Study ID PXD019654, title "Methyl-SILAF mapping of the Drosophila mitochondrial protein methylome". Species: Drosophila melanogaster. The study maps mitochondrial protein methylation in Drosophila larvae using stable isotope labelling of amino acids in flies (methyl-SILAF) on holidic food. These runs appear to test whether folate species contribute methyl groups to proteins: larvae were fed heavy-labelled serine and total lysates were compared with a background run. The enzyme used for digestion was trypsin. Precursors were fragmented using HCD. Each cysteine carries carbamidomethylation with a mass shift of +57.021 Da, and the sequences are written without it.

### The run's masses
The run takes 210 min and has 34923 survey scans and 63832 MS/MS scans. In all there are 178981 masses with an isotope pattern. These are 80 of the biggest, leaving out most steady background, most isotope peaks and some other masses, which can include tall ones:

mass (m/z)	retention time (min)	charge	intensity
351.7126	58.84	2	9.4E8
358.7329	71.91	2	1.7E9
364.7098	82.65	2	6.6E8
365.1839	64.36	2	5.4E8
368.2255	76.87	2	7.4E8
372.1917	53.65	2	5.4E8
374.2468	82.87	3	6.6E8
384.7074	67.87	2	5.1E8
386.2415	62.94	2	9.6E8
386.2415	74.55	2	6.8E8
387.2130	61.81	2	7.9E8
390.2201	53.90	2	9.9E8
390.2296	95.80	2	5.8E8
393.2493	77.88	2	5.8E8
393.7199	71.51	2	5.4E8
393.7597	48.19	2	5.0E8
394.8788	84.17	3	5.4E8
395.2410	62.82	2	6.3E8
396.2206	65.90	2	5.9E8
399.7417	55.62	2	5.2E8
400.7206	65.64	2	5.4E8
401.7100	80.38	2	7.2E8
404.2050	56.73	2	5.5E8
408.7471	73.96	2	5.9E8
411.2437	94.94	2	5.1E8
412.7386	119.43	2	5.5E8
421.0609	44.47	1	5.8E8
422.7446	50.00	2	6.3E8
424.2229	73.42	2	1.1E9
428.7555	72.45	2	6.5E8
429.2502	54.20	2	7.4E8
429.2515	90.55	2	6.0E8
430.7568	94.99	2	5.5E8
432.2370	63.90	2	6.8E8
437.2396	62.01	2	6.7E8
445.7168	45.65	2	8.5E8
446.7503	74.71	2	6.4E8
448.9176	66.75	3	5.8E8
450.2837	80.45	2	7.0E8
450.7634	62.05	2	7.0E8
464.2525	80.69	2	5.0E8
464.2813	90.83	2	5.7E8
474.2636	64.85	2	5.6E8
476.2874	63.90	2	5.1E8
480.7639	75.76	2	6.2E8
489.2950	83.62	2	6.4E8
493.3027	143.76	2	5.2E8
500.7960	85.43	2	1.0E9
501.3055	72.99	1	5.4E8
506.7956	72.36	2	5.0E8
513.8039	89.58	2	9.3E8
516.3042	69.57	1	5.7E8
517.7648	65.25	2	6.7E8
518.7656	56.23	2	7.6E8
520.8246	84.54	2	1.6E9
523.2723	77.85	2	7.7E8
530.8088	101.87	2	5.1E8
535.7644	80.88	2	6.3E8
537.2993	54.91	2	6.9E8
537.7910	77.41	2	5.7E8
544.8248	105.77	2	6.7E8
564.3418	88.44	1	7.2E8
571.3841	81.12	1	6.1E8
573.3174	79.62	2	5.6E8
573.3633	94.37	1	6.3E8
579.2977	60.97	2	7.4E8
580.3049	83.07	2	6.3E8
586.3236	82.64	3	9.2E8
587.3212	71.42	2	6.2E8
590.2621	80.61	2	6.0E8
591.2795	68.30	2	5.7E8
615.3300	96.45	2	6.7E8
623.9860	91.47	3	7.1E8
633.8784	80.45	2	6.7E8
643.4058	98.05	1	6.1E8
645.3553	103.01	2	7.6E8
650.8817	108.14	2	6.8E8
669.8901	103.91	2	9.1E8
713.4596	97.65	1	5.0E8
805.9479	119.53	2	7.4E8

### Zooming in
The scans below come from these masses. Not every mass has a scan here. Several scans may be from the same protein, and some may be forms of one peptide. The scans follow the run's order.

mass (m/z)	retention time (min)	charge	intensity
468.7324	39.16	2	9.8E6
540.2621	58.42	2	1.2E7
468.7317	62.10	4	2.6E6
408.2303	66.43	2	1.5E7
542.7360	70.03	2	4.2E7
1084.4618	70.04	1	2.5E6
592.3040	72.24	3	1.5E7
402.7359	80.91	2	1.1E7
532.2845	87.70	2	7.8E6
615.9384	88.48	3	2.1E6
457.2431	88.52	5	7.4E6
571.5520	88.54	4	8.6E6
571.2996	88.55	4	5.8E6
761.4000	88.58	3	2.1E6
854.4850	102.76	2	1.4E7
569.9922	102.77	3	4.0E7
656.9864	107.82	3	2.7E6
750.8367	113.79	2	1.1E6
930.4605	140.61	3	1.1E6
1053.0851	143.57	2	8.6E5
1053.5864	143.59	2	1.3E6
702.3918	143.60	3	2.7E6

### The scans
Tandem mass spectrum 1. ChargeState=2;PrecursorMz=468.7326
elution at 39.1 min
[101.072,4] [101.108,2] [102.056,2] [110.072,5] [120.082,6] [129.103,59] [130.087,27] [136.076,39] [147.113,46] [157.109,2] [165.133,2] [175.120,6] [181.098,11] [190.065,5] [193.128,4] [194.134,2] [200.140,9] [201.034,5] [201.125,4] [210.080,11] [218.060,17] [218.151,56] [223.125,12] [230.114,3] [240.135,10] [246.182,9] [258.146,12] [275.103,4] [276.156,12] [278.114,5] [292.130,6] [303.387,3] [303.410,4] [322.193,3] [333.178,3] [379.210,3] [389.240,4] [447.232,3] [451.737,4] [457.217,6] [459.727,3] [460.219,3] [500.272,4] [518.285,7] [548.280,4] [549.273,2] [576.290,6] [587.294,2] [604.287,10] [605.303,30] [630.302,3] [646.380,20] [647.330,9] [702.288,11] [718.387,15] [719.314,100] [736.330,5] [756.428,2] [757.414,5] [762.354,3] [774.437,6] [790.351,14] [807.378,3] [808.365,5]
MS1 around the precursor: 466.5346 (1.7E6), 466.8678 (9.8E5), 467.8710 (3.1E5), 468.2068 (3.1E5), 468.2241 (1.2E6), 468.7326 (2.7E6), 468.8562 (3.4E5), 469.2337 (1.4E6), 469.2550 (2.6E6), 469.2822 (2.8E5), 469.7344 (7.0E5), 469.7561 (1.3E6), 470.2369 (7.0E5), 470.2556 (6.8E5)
Assignments:
* 147.113 = y1 +K
* 218.151 = y2 +A
* 333.178 = y3 +D
* 457.217 = b5
* 604.287 = b6 +F
* 719.314 = b7 +D
* 790.351 = b8 +A
* 129.103 = y1-H2O
* 130.087 = y1-NH3
* 200.140 = y2-H2O
* 201.125 = y2-NH3
* 702.288 = b7-NH3
* 576.290 = a6
* 762.354 = a8
* 459.727 = precursor-H2O^2
* 460.219 = precursor-NH3^2
* 101.108 = Imm-K
* 102.056 = Imm-E
* 120.082 = Imm-F
Rank 1: REGGGFDAK (confidence 0.98)
Source protein: Alpha-aminoadipic semialdehyde synthase, mitochondrial (BEST:CK02318, Q6NP53)

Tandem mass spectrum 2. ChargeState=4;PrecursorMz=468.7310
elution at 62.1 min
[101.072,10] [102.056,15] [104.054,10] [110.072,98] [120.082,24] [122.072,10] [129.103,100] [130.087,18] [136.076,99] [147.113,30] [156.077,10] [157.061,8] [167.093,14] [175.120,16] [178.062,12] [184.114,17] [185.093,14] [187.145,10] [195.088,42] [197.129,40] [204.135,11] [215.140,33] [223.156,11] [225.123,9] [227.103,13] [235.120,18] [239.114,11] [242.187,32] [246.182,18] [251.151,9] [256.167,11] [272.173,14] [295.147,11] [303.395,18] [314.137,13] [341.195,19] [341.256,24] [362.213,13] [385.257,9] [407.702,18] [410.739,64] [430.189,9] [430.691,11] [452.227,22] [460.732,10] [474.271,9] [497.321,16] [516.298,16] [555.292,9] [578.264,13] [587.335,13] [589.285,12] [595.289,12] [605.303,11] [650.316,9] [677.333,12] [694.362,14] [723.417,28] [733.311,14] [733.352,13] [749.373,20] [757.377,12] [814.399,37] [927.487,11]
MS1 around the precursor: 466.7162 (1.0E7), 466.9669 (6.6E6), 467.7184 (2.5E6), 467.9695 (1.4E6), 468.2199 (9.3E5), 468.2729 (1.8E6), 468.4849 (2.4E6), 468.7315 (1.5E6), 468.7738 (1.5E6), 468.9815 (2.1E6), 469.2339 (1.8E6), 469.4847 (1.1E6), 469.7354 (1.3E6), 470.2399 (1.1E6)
Assignments:
* 175.120 = y1 +R
* 452.227 = y3 +NY
* 589.285 = y4 +H
* 295.147 = y4^2
* 757.377 = y6 +PA
* 814.399 = y7 +G
* 407.702 = y7^2
* 927.487 = y8 +I
* 195.088 = b2 +GH
* 314.137 = b3-H2O
* 167.093 = a2
* 104.054 = Imm-M
* 110.072 = Imm-H
* 120.082 = Imm-F
* 136.076 = Imm-Y
Rank 1: GHHTPFMHIGPAHNYR (confidence 0.90)
Source protein: Alpha-aminoadipic semialdehyde synthase, mitochondrial (BEST:CK02318, Q6NP53)

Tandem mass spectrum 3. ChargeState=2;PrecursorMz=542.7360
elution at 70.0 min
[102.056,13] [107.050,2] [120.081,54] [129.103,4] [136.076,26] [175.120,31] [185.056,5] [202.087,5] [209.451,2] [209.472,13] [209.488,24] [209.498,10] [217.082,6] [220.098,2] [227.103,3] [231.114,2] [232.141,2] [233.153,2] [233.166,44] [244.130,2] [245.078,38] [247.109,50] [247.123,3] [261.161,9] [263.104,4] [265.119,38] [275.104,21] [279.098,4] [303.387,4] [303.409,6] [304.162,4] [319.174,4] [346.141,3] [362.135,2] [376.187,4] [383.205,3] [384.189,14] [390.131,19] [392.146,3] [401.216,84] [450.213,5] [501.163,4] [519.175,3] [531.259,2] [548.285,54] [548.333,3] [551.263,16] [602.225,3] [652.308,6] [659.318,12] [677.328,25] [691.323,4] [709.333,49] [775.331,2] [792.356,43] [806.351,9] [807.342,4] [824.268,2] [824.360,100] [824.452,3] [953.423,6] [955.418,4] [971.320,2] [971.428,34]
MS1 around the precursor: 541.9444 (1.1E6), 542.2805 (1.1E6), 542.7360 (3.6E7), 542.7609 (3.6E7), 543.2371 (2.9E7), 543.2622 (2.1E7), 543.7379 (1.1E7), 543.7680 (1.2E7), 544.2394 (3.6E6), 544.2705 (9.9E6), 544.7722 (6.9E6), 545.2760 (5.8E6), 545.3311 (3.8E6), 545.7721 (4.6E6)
Assignments:
* 175.120 = y1 +R
* 304.162 = y2 +E
* 401.216 = y3 +P
* 548.285 = y4 +F
* 677.328 = y5 +E
* 792.356 = y6 +D
* 955.418 = y7 +Y
* 383.205 = y3-H2O
* 384.189 = y3-NH3
* 531.259 = y4-NH3
* 659.318 = y5-H2O
* 775.331 = y6-NH3
* 275.104 = b2-H2O
* 390.131 = b3-H2O
* 519.175 = b4-H2O
* 102.056 = a1
* 265.119 = a2
* 217.082 = int. DE-CO
* 227.103 = int. PE
* 245.078 = int. DE
* 279.098 = int. YD
* 392.146 = int. DEF
* 120.081 = Imm-F
* 136.076 = Imm-Y
Rank 1: EYDEFPER (confidence 0.99)
Source protein: Alpha-aminoadipic semialdehyde synthase, mitochondrial (BEST:CK02318, Q6NP53)

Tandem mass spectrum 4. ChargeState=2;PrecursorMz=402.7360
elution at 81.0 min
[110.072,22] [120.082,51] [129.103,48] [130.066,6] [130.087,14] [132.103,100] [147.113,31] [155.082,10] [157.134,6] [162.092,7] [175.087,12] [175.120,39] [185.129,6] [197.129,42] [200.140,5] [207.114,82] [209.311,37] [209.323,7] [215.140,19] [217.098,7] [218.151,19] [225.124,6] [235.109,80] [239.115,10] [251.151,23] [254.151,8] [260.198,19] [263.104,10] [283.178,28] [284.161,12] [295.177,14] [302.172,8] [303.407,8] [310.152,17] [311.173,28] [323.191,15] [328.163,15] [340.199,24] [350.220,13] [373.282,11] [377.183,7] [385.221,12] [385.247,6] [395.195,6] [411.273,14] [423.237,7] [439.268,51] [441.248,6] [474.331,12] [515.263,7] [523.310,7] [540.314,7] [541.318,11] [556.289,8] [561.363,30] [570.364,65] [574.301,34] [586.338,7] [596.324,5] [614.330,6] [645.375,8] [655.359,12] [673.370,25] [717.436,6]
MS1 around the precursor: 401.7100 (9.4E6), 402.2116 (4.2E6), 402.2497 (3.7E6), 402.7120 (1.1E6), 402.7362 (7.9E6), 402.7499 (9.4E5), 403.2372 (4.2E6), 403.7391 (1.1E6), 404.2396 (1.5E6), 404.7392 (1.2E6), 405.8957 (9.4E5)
Assignments:
* 132.103 = y1 +L
* 385.247 = y4 +PGV
* 570.364 = y6 +KG
* 717.436 = y7 +F
* 235.109 = b2 +SF
* 574.301 = b6
* 673.370 = b7 +V
* 217.098 = b2-H2O
* 556.289 = b6-H2O
* 655.359 = b7-H2O
* 207.114 = a2
* 645.375 = a7
* 254.151 = int. PGV
* 283.178 = int. KGP
* 311.173 = int. GPGV
* 340.199 = int. KGPG
* 120.082 = Imm-F
Rank 1: SFKGPGVL (confidence 0.95)
Source protein: Alpha-aminoadipic semialdehyde synthase, mitochondrial (BEST:CK02318, Q6NP53)

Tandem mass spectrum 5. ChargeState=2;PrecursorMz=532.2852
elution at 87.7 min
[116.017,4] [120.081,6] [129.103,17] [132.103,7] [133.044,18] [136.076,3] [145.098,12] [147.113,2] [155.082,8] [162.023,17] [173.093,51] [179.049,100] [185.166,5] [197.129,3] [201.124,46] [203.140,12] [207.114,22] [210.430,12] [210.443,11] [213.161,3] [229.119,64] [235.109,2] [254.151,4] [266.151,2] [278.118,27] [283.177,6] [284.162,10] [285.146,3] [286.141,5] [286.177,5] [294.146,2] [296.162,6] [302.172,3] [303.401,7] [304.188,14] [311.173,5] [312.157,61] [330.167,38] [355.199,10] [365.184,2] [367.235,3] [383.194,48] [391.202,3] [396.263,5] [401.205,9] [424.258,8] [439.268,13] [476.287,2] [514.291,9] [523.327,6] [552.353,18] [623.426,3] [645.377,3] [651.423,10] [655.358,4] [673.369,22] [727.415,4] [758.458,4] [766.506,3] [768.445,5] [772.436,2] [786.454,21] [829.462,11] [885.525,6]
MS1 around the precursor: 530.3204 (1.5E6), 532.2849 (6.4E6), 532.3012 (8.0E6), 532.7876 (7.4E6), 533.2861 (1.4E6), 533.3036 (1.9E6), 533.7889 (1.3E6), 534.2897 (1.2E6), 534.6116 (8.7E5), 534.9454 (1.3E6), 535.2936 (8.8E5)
Compared with scan 4, the neutral mass is about 259.10 Da heavier. Shared peaks include that scan's b2 and b7. Shifted by that mass: scan 4's y1 to 391.202 (y3 here), y6 to 829.462 (y8 here).
Assignments:
* 179.049 = y1 +C
* 278.118 = y2 +V
* 391.202 = y3 +L
* 829.462 = y8
* 235.109 = b2 +SF
* 673.369 = b7
* 786.454 = b8 +L
* 885.525 = b9 +V
* 655.358 = b7-H2O
* 768.445 = b8-H2O
* 207.114 = a2
* 645.377 = a7
* 758.458 = a8
* 254.151 = int. PGV
* 283.177 = int. KGP
* 311.173 = int. GPGV
* 367.235 = int. PGVL
* 120.081 = Imm-F
* 133.044 = Imm-C(cam)
Rank 1: SFKGPGVLVC (confidence 0.60)
Source protein: Alpha-aminoadipic semialdehyde synthase, mitochondrial (BEST:CK02318, Q6NP53), if the peptide is right

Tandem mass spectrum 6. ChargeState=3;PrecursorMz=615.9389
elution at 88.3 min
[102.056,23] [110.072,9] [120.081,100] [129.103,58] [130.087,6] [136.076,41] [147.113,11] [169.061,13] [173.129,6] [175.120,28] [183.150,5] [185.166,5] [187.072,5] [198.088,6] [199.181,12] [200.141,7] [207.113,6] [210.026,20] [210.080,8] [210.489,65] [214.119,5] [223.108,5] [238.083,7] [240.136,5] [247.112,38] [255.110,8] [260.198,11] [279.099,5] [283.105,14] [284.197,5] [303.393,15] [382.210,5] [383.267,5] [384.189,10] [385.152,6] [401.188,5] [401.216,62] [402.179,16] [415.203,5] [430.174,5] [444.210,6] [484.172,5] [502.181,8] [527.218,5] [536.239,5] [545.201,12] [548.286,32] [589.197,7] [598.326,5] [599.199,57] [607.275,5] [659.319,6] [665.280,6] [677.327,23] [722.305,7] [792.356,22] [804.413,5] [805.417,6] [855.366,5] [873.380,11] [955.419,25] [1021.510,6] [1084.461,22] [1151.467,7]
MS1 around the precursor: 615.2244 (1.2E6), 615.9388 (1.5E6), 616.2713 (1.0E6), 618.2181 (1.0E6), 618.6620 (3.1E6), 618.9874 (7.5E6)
Relative to scan 3, the neutral mass is about 761.34 Da heavier. The peaks in common include that scan's y1, y3, y4, y5, y6 and y7.
Assignments:
* 175.120 = y1 +R
* 401.216 = y3 +PE
* 548.286 = y4 +F
* 677.327 = y5 +E
* 792.356 = y6 +D
* 955.419 = y7 +Y
* 1084.461 = y8 +E
* 187.072 = b2 +EG
* 384.189 = y3-NH3
* 659.319 = y5-H2O
* 169.061 = b2-H2O
* 283.105 = b4-H2O
* 430.174 = b5-H2O
* 545.201 = b6-H2O
* 873.380 = b9-H2O
* 1151.467 = b11-H2O
* 102.056 = a1
* 200.141 = int. AK
* 279.099 = int. YD
* 444.210 = int. DAKE
* 536.239 = int. KEYD
* 120.081 = Imm-F
* 136.076 = Imm-Y
Rank 1: EGGGFDAKEYDEFPER (confidence 0.99)
Source protein: Alpha-aminoadipic semialdehyde synthase, mitochondrial (BEST:CK02318, Q6NP53)

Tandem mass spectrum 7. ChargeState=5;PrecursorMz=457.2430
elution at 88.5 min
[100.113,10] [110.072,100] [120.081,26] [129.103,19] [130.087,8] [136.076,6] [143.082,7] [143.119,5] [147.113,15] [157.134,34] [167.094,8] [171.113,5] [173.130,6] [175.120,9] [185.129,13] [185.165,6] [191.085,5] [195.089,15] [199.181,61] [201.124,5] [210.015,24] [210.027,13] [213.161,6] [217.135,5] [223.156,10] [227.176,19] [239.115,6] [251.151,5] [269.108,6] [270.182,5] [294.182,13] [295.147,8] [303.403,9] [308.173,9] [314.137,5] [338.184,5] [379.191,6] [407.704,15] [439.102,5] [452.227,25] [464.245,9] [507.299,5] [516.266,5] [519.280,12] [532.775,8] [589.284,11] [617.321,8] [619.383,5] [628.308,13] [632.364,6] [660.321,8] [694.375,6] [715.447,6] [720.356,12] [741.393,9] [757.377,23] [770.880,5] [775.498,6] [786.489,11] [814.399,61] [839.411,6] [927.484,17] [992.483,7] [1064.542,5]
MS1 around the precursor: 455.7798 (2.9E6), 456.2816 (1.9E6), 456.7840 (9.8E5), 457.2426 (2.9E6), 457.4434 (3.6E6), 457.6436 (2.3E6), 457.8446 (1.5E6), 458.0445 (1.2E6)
Relative to scan 2, the neutral mass is about 410.28 Da heavier. Shared peaks include scan 2's y1, y3, y4, y4^2, y6, y7, y7^2 and y8.
Assignments:
* 175.120 = y1 +R
* 338.184 = y2 +Y
* 452.227 = y3 +N
* 589.284 = y4 +H
* 295.147 = y4^2
* 660.321 = y5 +A
* 757.377 = y6 +P
* 379.191 = y6^2
* 814.399 = y7 +G
* 407.704 = y7^2
* 927.484 = y8 +I
* 464.245 = y8^2
* 1064.542 = y9 +H
* 532.775 = y9^2
* 720.356 = y12^2 +PFM
* 770.880 = y13^2 +T
* 839.411 = y14^2 +H
* 227.176 = b2 +LL
* 199.181 = a2
* 143.119 = int. LG-CO
* 157.134 = int. LA-CO
* 167.094 = int. GH-CO
* 171.113 = int. LG
* 185.129 = int. LA
* 195.089 = int. GH
* 223.156 = int. HI-CO
* 239.115 = int. HT
* 251.151 = int. HI
* 269.108 = int. MH
* 308.173 = int. LGH
* 110.072 = Imm-H
* 120.081 = Imm-F
* 136.076 = Imm-Y
Rank 1: LLALGHHTPFMHIGPAHNYR (confidence 0.99)
Source protein: Alpha-aminoadipic semialdehyde synthase, mitochondrial (BEST:CK02318, Q6NP53)

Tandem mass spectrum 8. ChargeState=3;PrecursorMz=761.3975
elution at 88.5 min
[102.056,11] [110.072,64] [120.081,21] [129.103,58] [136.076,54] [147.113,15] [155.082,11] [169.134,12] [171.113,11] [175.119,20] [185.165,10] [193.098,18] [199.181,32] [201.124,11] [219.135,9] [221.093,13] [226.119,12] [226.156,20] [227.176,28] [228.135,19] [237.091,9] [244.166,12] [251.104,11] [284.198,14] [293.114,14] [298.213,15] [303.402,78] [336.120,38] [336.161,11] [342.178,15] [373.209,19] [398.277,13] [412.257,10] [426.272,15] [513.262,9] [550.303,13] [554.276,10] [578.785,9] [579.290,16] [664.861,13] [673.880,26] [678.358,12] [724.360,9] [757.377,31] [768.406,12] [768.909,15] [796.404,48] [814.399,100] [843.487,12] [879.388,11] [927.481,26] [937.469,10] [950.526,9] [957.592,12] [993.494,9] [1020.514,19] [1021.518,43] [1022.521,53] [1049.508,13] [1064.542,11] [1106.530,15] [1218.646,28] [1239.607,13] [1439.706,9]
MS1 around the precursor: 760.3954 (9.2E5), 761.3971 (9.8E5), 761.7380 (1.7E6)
The same neutral mass as scan 7, at another charge and at about the same time. The peaks in common include scan 7's b2, y1, y6, y7, y8 and y9.
Assignments:
* 175.119 = y1 +R
* 757.377 = y6
* 814.399 = y7 +G
* 927.481 = y8 +I
* 1064.542 = y9 +H
* 1439.706 = y12 +PFM
* 227.176 = b2 +LL
* 298.213 = b3 +A
* 843.487 = b8
* 1218.646 = b11 +PFM
* 678.358 = b12^2 +H
* 199.181 = a2
* 226.119 = int. GPA
* 110.072 = Imm-H
* 120.081 = Imm-F
* 136.076 = Imm-Y
Rank 1: LLALGHHTPFMHIGPAHNYR (confidence 0.90)
Source protein: Alpha-aminoadipic semialdehyde synthase, mitochondrial (BEST:CK02318, Q6NP53)

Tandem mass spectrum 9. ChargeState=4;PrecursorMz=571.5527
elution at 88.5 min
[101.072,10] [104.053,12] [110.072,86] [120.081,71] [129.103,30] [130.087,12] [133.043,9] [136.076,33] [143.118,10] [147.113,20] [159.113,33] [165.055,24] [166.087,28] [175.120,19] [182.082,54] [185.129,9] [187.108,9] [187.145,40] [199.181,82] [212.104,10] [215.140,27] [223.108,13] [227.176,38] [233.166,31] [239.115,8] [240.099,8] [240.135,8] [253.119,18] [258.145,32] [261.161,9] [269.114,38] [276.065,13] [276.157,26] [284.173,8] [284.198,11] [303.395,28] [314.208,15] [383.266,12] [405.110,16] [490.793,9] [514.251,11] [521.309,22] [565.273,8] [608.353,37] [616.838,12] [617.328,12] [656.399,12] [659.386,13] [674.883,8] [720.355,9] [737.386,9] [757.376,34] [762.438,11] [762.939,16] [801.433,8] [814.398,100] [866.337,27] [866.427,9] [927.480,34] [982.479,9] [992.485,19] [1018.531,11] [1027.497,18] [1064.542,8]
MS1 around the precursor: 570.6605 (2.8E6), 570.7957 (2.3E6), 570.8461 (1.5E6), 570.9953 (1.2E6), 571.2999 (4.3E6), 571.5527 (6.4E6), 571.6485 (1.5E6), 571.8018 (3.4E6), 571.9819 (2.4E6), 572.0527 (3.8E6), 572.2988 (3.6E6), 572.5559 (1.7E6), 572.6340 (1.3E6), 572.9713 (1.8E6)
Assignments:
* 175.120 = y1 +R
* 757.376 = y6
* 814.398 = y7 +G
* 927.480 = y8 +I
* 1064.542 = y9 +H
* 720.355 = y12^2 +PFM
* 514.251 = y13^3 +T
* 227.176 = b2 +LL
* 199.181 = a2
* 104.053 = Imm-M
* 110.072 = Imm-H
* 120.081 = Imm-F
* 136.076 = Imm-Y
Rank 1: LLALGHHTPFMHIGPAHNYR isolated at M+1 (confidence 0.90)
Source protein: Alpha-aminoadipic semialdehyde synthase, mitochondrial (BEST:CK02318, Q6NP53)

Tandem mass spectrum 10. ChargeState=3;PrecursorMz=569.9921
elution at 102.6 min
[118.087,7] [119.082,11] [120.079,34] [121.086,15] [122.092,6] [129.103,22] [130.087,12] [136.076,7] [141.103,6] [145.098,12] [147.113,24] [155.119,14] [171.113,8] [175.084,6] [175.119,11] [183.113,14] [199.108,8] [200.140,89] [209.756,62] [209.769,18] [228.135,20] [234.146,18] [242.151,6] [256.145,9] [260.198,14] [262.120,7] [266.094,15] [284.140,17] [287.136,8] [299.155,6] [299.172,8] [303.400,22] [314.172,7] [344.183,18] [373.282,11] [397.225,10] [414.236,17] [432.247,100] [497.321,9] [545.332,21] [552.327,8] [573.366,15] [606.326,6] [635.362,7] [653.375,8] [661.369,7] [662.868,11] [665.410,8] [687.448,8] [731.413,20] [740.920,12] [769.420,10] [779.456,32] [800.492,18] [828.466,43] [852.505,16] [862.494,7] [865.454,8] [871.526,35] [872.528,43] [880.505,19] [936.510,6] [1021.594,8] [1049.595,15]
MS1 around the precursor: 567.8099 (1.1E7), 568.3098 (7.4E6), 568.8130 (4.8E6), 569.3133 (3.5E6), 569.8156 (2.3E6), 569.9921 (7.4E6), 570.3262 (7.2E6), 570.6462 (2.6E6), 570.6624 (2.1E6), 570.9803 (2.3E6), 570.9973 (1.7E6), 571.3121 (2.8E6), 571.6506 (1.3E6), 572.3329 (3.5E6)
Assignments:
* 147.113 = y1 +K
* 234.146 = y2 +S
* 432.247 = y4 +PT
* 545.332 = y5 +L
* 731.413 = y6 +W
* 828.466 = y7 +P
* 606.326 = y11^2
* 740.920 = y13^2 +LR
* 228.135 = b2 +NL
* 497.321 = b4 +LR
* 665.410 = b6 +PA
* 779.456 = b7 +N
* 880.505 = b8 +T
* 129.103 = y1-H2O
* 130.087 = y1-NH3
* 414.236 = y4-H2O
* 862.494 = b8-H2O
* 200.140 = a2
* 852.505 = a8
* 171.113 = int. TP-CO
* 199.108 = int. TP
* 256.145 = int. PW-CO
* 284.140 = int. PW
* 287.136 = int. ANT
* 397.225 = int. PWL
Rank 1: NLLRPANTPWLPTSK (confidence 0.99)
Source protein: Alpha-aminoadipic semialdehyde synthase, mitochondrial (BEST:CK02318, Q6NP53)

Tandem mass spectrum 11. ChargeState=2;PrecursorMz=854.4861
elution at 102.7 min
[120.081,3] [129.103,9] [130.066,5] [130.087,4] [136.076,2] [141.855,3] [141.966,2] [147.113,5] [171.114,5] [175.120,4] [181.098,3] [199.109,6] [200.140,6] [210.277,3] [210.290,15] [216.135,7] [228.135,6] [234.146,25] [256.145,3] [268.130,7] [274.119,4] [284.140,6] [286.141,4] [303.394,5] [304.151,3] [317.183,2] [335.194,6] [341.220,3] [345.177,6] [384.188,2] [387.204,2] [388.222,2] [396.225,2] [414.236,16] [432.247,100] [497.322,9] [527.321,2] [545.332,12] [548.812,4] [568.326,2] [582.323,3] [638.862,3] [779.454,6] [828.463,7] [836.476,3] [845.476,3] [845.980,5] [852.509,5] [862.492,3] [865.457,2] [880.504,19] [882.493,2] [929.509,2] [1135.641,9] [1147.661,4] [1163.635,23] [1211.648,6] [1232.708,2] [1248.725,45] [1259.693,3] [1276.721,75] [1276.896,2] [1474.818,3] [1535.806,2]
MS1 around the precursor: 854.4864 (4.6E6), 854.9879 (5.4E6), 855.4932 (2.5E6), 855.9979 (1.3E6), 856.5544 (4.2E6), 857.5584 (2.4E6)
Same neutral mass as scan 10, in a different charge state and at about the same time. Shared peaks include scan 10's b4, b7, b8, y1, y2, y4, y5 and y7.
Assignments:
* 147.113 = y1 +K
* 234.146 = y2 +S
* 335.194 = y3 +T
* 432.247 = y4 +P
* 545.332 = y5 +L
* 828.463 = y7 +PW
* 929.509 = y8 +T
* 1211.648 = y11 +PAN
* 228.135 = b2 +NL
* 341.220 = b3 +L
* 497.322 = b4 +R
* 779.454 = b7 +PAN
* 880.504 = b8 +T
* 1163.635 = b10 +PW
* 582.323 = b10^2
* 1276.721 = b11 +L
* 638.862 = b11^2
* 1474.818 = b13 +PT
* 129.103 = y1-H2O
* 130.087 = y1-NH3
* 216.135 = y2-H2O
* 317.183 = y3-H2O
* 414.236 = y4-H2O
* 527.321 = y5-H2O
* 862.492 = b8-H2O
* 1259.693 = b11-NH3
* 200.140 = a2
* 852.509 = a8
* 1135.641 = a10
* 1248.725 = a11
* 845.476 = precursor-H2O^2
* 171.114 = int. TP-CO
* 181.098 = int. TP-H2O
* 199.109 = int. TP
* 256.145 = int. PW-CO
* 268.130 = int. PTS-H2O
* 284.140 = int. PW
* 286.141 = int. PTS
* 384.188 = int. PANT
* 845.980 = precursor-H2O^2+i
Rank 1: NLLRPANTPWLPTSK (confidence 0.99)
Source protein: Alpha-aminoadipic semialdehyde synthase, mitochondrial (BEST:CK02318, Q6NP53)

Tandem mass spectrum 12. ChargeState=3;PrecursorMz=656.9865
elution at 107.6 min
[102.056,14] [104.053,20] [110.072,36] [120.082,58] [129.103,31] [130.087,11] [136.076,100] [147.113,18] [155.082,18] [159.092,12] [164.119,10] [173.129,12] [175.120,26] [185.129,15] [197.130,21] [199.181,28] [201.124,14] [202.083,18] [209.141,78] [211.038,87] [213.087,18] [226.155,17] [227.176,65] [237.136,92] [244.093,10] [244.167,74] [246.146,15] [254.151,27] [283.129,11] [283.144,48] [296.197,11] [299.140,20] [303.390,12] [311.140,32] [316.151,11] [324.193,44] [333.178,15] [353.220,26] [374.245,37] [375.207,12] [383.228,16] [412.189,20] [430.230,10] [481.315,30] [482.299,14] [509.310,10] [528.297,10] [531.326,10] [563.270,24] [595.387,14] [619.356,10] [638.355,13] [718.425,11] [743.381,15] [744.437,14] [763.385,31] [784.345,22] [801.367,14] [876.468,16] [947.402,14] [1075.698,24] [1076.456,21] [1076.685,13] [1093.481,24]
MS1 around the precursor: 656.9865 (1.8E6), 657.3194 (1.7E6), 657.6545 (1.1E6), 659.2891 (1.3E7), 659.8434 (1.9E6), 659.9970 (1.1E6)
Assignments:
* 147.113 = y1 +K
* 244.167 = y2 +P
* 375.207 = y3 +M
* 563.270 = y5 +GM
* 763.385 = y7 +SL
* 876.468 = y8 +I
* 801.367 = b7
* 1093.481 = b9 +YE
* 129.103 = y1-H2O
* 130.087 = y1-NH3
* 226.155 = y2-H2O
* 430.230 = y8-NH3^2
* 784.345 = b7-NH3
* 947.402 = b8-NH3
* 1076.456 = b9-NH3
* 102.056 = Imm-E
* 104.053 = Imm-M
* 136.076 = Imm-Y
Rank 1: QAIRDCGYEISLGMMPK (confidence 0.90)
Source protein: Alpha-aminoadipic semialdehyde synthase, mitochondrial (BEST:CK02318, Q6NP53)

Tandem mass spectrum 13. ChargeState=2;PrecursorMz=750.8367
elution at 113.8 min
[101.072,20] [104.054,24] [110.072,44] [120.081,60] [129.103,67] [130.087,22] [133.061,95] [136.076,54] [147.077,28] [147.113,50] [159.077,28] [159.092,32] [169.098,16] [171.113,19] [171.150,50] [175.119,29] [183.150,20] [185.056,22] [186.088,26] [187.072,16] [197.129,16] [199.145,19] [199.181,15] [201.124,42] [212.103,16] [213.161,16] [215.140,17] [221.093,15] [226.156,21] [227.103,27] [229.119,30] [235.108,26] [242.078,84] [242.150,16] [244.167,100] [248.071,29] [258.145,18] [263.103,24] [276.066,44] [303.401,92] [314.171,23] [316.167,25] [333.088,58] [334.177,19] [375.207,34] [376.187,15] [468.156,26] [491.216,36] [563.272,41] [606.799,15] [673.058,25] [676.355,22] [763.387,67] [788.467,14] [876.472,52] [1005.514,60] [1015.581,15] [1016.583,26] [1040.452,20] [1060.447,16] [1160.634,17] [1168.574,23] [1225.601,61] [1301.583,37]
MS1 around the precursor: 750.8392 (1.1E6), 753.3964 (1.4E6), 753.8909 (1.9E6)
Relative to scan 12, the neutral mass is about 468.28 Da lighter. Shared peaks include scan 12's y1, y2, y3, y5, y7 and y8. Shifted by that mass: scan 12's b7 to 333.088 (b3 here).
Assignments:
* 147.113 = y1 +K
* 244.167 = y2 +P
* 375.207 = y3 +M
* 563.272 = y5 +GM
* 676.355 = y6 +L
* 763.387 = y7 +S
* 876.472 = y8 +I
* 1005.514 = y9 +E
* 1168.574 = y10 +Y
* 1225.601 = y11 +G
* 276.066 = b2 +DC
* 333.088 = b3 +G
* 129.103 = y1-H2O
* 130.087 = y1-NH3
* 226.156 = y2-H2O
* 248.071 = a2
* 258.145 = int. SLG
* 104.054 = Imm-M
* 136.076 = Imm-Y
Rank 1: DCGYEISLGMMPK (confidence 0.99)
Source protein: Alpha-aminoadipic semialdehyde synthase, mitochondrial (BEST:CK02318, Q6NP53)

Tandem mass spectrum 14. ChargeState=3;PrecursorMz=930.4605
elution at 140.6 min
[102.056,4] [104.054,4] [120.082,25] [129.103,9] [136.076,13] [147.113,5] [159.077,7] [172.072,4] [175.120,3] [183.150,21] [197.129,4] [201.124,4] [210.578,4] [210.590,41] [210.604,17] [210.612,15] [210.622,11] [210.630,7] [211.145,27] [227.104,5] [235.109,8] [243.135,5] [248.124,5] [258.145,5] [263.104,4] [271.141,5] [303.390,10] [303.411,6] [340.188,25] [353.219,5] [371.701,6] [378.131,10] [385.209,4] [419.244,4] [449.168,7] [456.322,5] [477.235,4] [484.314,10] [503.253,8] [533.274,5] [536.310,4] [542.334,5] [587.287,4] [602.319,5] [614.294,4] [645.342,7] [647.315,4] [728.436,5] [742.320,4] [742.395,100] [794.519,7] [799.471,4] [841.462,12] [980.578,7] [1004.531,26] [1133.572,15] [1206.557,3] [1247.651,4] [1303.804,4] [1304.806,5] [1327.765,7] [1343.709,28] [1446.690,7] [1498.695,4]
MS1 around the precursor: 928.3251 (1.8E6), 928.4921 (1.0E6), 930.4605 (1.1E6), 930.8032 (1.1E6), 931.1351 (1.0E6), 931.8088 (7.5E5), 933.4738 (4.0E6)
Assignments:
* 175.120 = y1 +R
* 419.244 = y3 +ML
* 645.342 = y5 +PE
* 742.395 = y6 +P
* 371.701 = y6^2
* 841.462 = y7 +V
* 1004.531 = y8 +Y
* 1133.572 = y9 +E
* 1343.709 = y11 +PI
* 172.072 = b2 +GN
* 271.141 = b3 +V
* 614.294 = b7
* 1446.690 = b14
* 183.150 = int. LP-CO
* 197.129 = int. VP
* 211.145 = int. LP
* 227.104 = int. PE
* 235.109 = int. FS
* 243.135 = int. EL
* 340.188 = int. ELP
* 477.235 = int. FSEL
* 503.253 = int. PIEY
* 602.319 = int. PIEYV
* 102.056 = Imm-E
* 104.054 = Imm-M
* 120.082 = Imm-F
* 136.076 = Imm-Y
Rank 1: GNVSQGAQEVFSELPIEYVPPEMLR (confidence 0.90)
Source protein: Alpha-aminoadipic semialdehyde synthase, mitochondrial (BEST:CK02318, Q6NP53)

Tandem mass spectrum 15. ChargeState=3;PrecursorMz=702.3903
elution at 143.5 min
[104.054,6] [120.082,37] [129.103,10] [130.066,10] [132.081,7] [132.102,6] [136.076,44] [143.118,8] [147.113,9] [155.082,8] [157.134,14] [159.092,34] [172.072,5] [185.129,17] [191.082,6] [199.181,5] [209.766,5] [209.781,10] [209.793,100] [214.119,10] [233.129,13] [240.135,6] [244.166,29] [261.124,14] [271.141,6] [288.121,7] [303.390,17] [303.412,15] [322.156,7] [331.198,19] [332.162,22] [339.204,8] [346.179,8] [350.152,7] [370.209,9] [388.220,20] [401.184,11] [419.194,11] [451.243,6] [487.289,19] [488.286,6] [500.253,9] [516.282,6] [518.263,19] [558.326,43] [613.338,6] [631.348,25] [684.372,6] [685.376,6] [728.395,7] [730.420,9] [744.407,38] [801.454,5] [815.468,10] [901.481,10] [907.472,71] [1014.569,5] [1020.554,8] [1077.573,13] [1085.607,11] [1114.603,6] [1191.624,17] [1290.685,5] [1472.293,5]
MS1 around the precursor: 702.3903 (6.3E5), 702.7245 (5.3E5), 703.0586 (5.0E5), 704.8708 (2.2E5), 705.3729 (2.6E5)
Assignments:
* 147.113 = y1 +K
* 244.166 = y2 +P
* 331.198 = y3 +S
* 388.220 = y4 +G
* 487.289 = y5 +V
* 558.326 = y6 +A
* 744.407 = y7 +W
* 907.472 = y8 +Y
* 1020.554 = y9 +I
* 1077.573 = y10 +G
* 1191.624 = y11 +N
* 1290.685 = y12 +V
* 185.129 = b2 +IA
* 516.282 = b5 +PYA
* 815.468 = b8 +SVI
* 1085.607 = b11 +VNG
* 129.103 = y1-H2O
* 370.209 = y4-H2O
* 684.372 = b7-H2O
* 157.134 = a2
* 488.286 = a5
* 172.072 = int. NG
* 214.119 = int. VN
* 233.129 = int. PY-CO
* 261.124 = int. PY
* 271.141 = int. VNG
* 322.156 = int. YW-CO
* 332.162 = int. APY
* 350.152 = int. YW
* 419.194 = int. PYAS
* 518.263 = int. PYASV
* 631.348 = int. PYASVI
* 136.076 = Imm-Y
* 159.092 = Imm-W
Rank 1: IAPYASVIVNGIYWAVGSPK (confidence 0.99)
Source protein: Alpha-aminoadipic semialdehyde synthase, mitochondrial (BEST:CK02318, Q6NP53)

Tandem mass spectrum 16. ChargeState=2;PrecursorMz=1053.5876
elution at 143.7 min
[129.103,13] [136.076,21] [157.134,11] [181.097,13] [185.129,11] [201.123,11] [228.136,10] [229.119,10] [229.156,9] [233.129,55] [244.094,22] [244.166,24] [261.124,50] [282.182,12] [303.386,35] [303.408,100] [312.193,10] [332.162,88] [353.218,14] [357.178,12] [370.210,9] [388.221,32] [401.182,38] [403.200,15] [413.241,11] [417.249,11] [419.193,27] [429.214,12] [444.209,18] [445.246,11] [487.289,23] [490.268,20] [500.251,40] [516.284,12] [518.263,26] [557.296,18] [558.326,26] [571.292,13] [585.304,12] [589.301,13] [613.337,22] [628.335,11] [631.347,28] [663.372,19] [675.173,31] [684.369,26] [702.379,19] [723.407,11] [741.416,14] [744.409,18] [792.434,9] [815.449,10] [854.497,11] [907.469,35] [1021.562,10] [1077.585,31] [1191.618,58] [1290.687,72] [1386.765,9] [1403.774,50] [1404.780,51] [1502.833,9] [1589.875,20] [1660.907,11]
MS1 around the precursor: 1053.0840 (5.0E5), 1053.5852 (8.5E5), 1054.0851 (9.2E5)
Assignments:
* 244.166 = y2 +PK
* 388.221 = y4 +GS
* 487.289 = y5 +V
* 558.326 = y6 +A
* 744.409 = y7 +W
* 907.469 = y8 +Y
* 1077.585 = y10 +GI
* 1191.618 = y11 +N
* 1290.687 = y12 +V
* 1403.774 = y13 +I
* 1502.833 = y14 +V
* 1589.875 = y15 +S
* 1660.907 = y16 +A
* 185.129 = b2 +IA
* 282.182 = b3 +P
* 445.246 = b4 +Y
* 516.284 = b5 +A
* 702.379 = b7 +SV
* 129.103 = y1-H2O
* 370.210 = y4-H2O
* 585.304 = b6-H2O
* 684.369 = b7-H2O
* 157.134 = a2
* 417.249 = a4
* 228.136 = int. AVG
* 332.162 = int. APY
* 403.200 = int. APYA
* 419.193 = int. PYAS
* 518.263 = int. PYASV
* 631.347 = int. PYASVI
* 136.076 = Imm-Y
* 1404.780 = y13+i
Rank 1: IAPYASVIVNGIYWAVGSPK isolated at M+1 (confidence 0.90)
Source protein: Alpha-aminoadipic semialdehyde synthase, mitochondrial (BEST:CK02318, Q6NP53)

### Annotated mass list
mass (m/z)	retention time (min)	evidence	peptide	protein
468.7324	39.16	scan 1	REGGGFDAK	Alpha-aminoadipic semialdehyde synthase, mitochondrial (Q6NP53)
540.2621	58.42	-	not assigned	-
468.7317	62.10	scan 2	GHHTPFMHIGPAHNYR	Alpha-aminoadipic semialdehyde synthase, mitochondrial (Q6NP53)
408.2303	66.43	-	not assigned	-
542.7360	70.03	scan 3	EYDEFPER	Alpha-aminoadipic semialdehyde synthase, mitochondrial (Q6NP53)
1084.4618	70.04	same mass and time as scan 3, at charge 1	EYDEFPER	Alpha-aminoadipic semialdehyde synthase, mitochondrial (Q6NP53)
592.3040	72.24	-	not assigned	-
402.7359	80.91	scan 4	SFKGPGVL	Alpha-aminoadipic semialdehyde synthase, mitochondrial (Q6NP53)
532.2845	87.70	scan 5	SFKGPGVLVC (uncertain)	Alpha-aminoadipic semialdehyde synthase, mitochondrial (Q6NP53), if the peptide is right
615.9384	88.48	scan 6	EGGGFDAKEYDEFPER	Alpha-aminoadipic semialdehyde synthase, mitochondrial (Q6NP53)
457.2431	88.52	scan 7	LLALGHHTPFMHIGPAHNYR	Alpha-aminoadipic semialdehyde synthase, mitochondrial (Q6NP53)
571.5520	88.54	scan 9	LLALGHHTPFMHIGPAHNYR isolated at M+1	Alpha-aminoadipic semialdehyde synthase, mitochondrial (Q6NP53)
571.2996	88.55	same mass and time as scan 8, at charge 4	LLALGHHTPFMHIGPAHNYR	Alpha-aminoadipic semialdehyde synthase, mitochondrial (Q6NP53)
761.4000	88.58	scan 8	LLALGHHTPFMHIGPAHNYR	Alpha-aminoadipic semialdehyde synthase, mitochondrial (Q6NP53)
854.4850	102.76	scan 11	NLLRPANTPWLPTSK	Alpha-aminoadipic semialdehyde synthase, mitochondrial (Q6NP53)
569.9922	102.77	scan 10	NLLRPANTPWLPTSK	Alpha-aminoadipic semialdehyde synthase, mitochondrial (Q6NP53)
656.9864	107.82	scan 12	QAIRDCGYEISLGMMPK	Alpha-aminoadipic semialdehyde synthase, mitochondrial (Q6NP53)
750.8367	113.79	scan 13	DCGYEISLGMMPK	Alpha-aminoadipic semialdehyde synthase, mitochondrial (Q6NP53)
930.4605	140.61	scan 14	GNVSQGAQEVFSELPIEYVPPEMLR	Alpha-aminoadipic semialdehyde synthase, mitochondrial (Q6NP53)
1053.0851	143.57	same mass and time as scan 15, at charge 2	IAPYASVIVNGIYWAVGSPK	Alpha-aminoadipic semialdehyde synthase, mitochondrial (Q6NP53)
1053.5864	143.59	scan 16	IAPYASVIVNGIYWAVGSPK isolated at M+1	Alpha-aminoadipic semialdehyde synthase, mitochondrial (Q6NP53)
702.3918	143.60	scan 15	IAPYASVIVNGIYWAVGSPK	Alpha-aminoadipic semialdehyde synthase, mitochondrial (Q6NP53)

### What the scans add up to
- Scans 1, 2, 3, 4, 6, 7, 8, 9, 10, 11, 12, 13, 14, 15 and 16: 11 peptides of Alpha-aminoadipic semialdehyde synthase, mitochondrial (BEST:CK02318, Q6NP53). These scans cover residues 204-223, 230-246, 259-283, 308-324, 333-352, 361-375 and 424-431 of its 964 residues. Scan 5 may belong here too.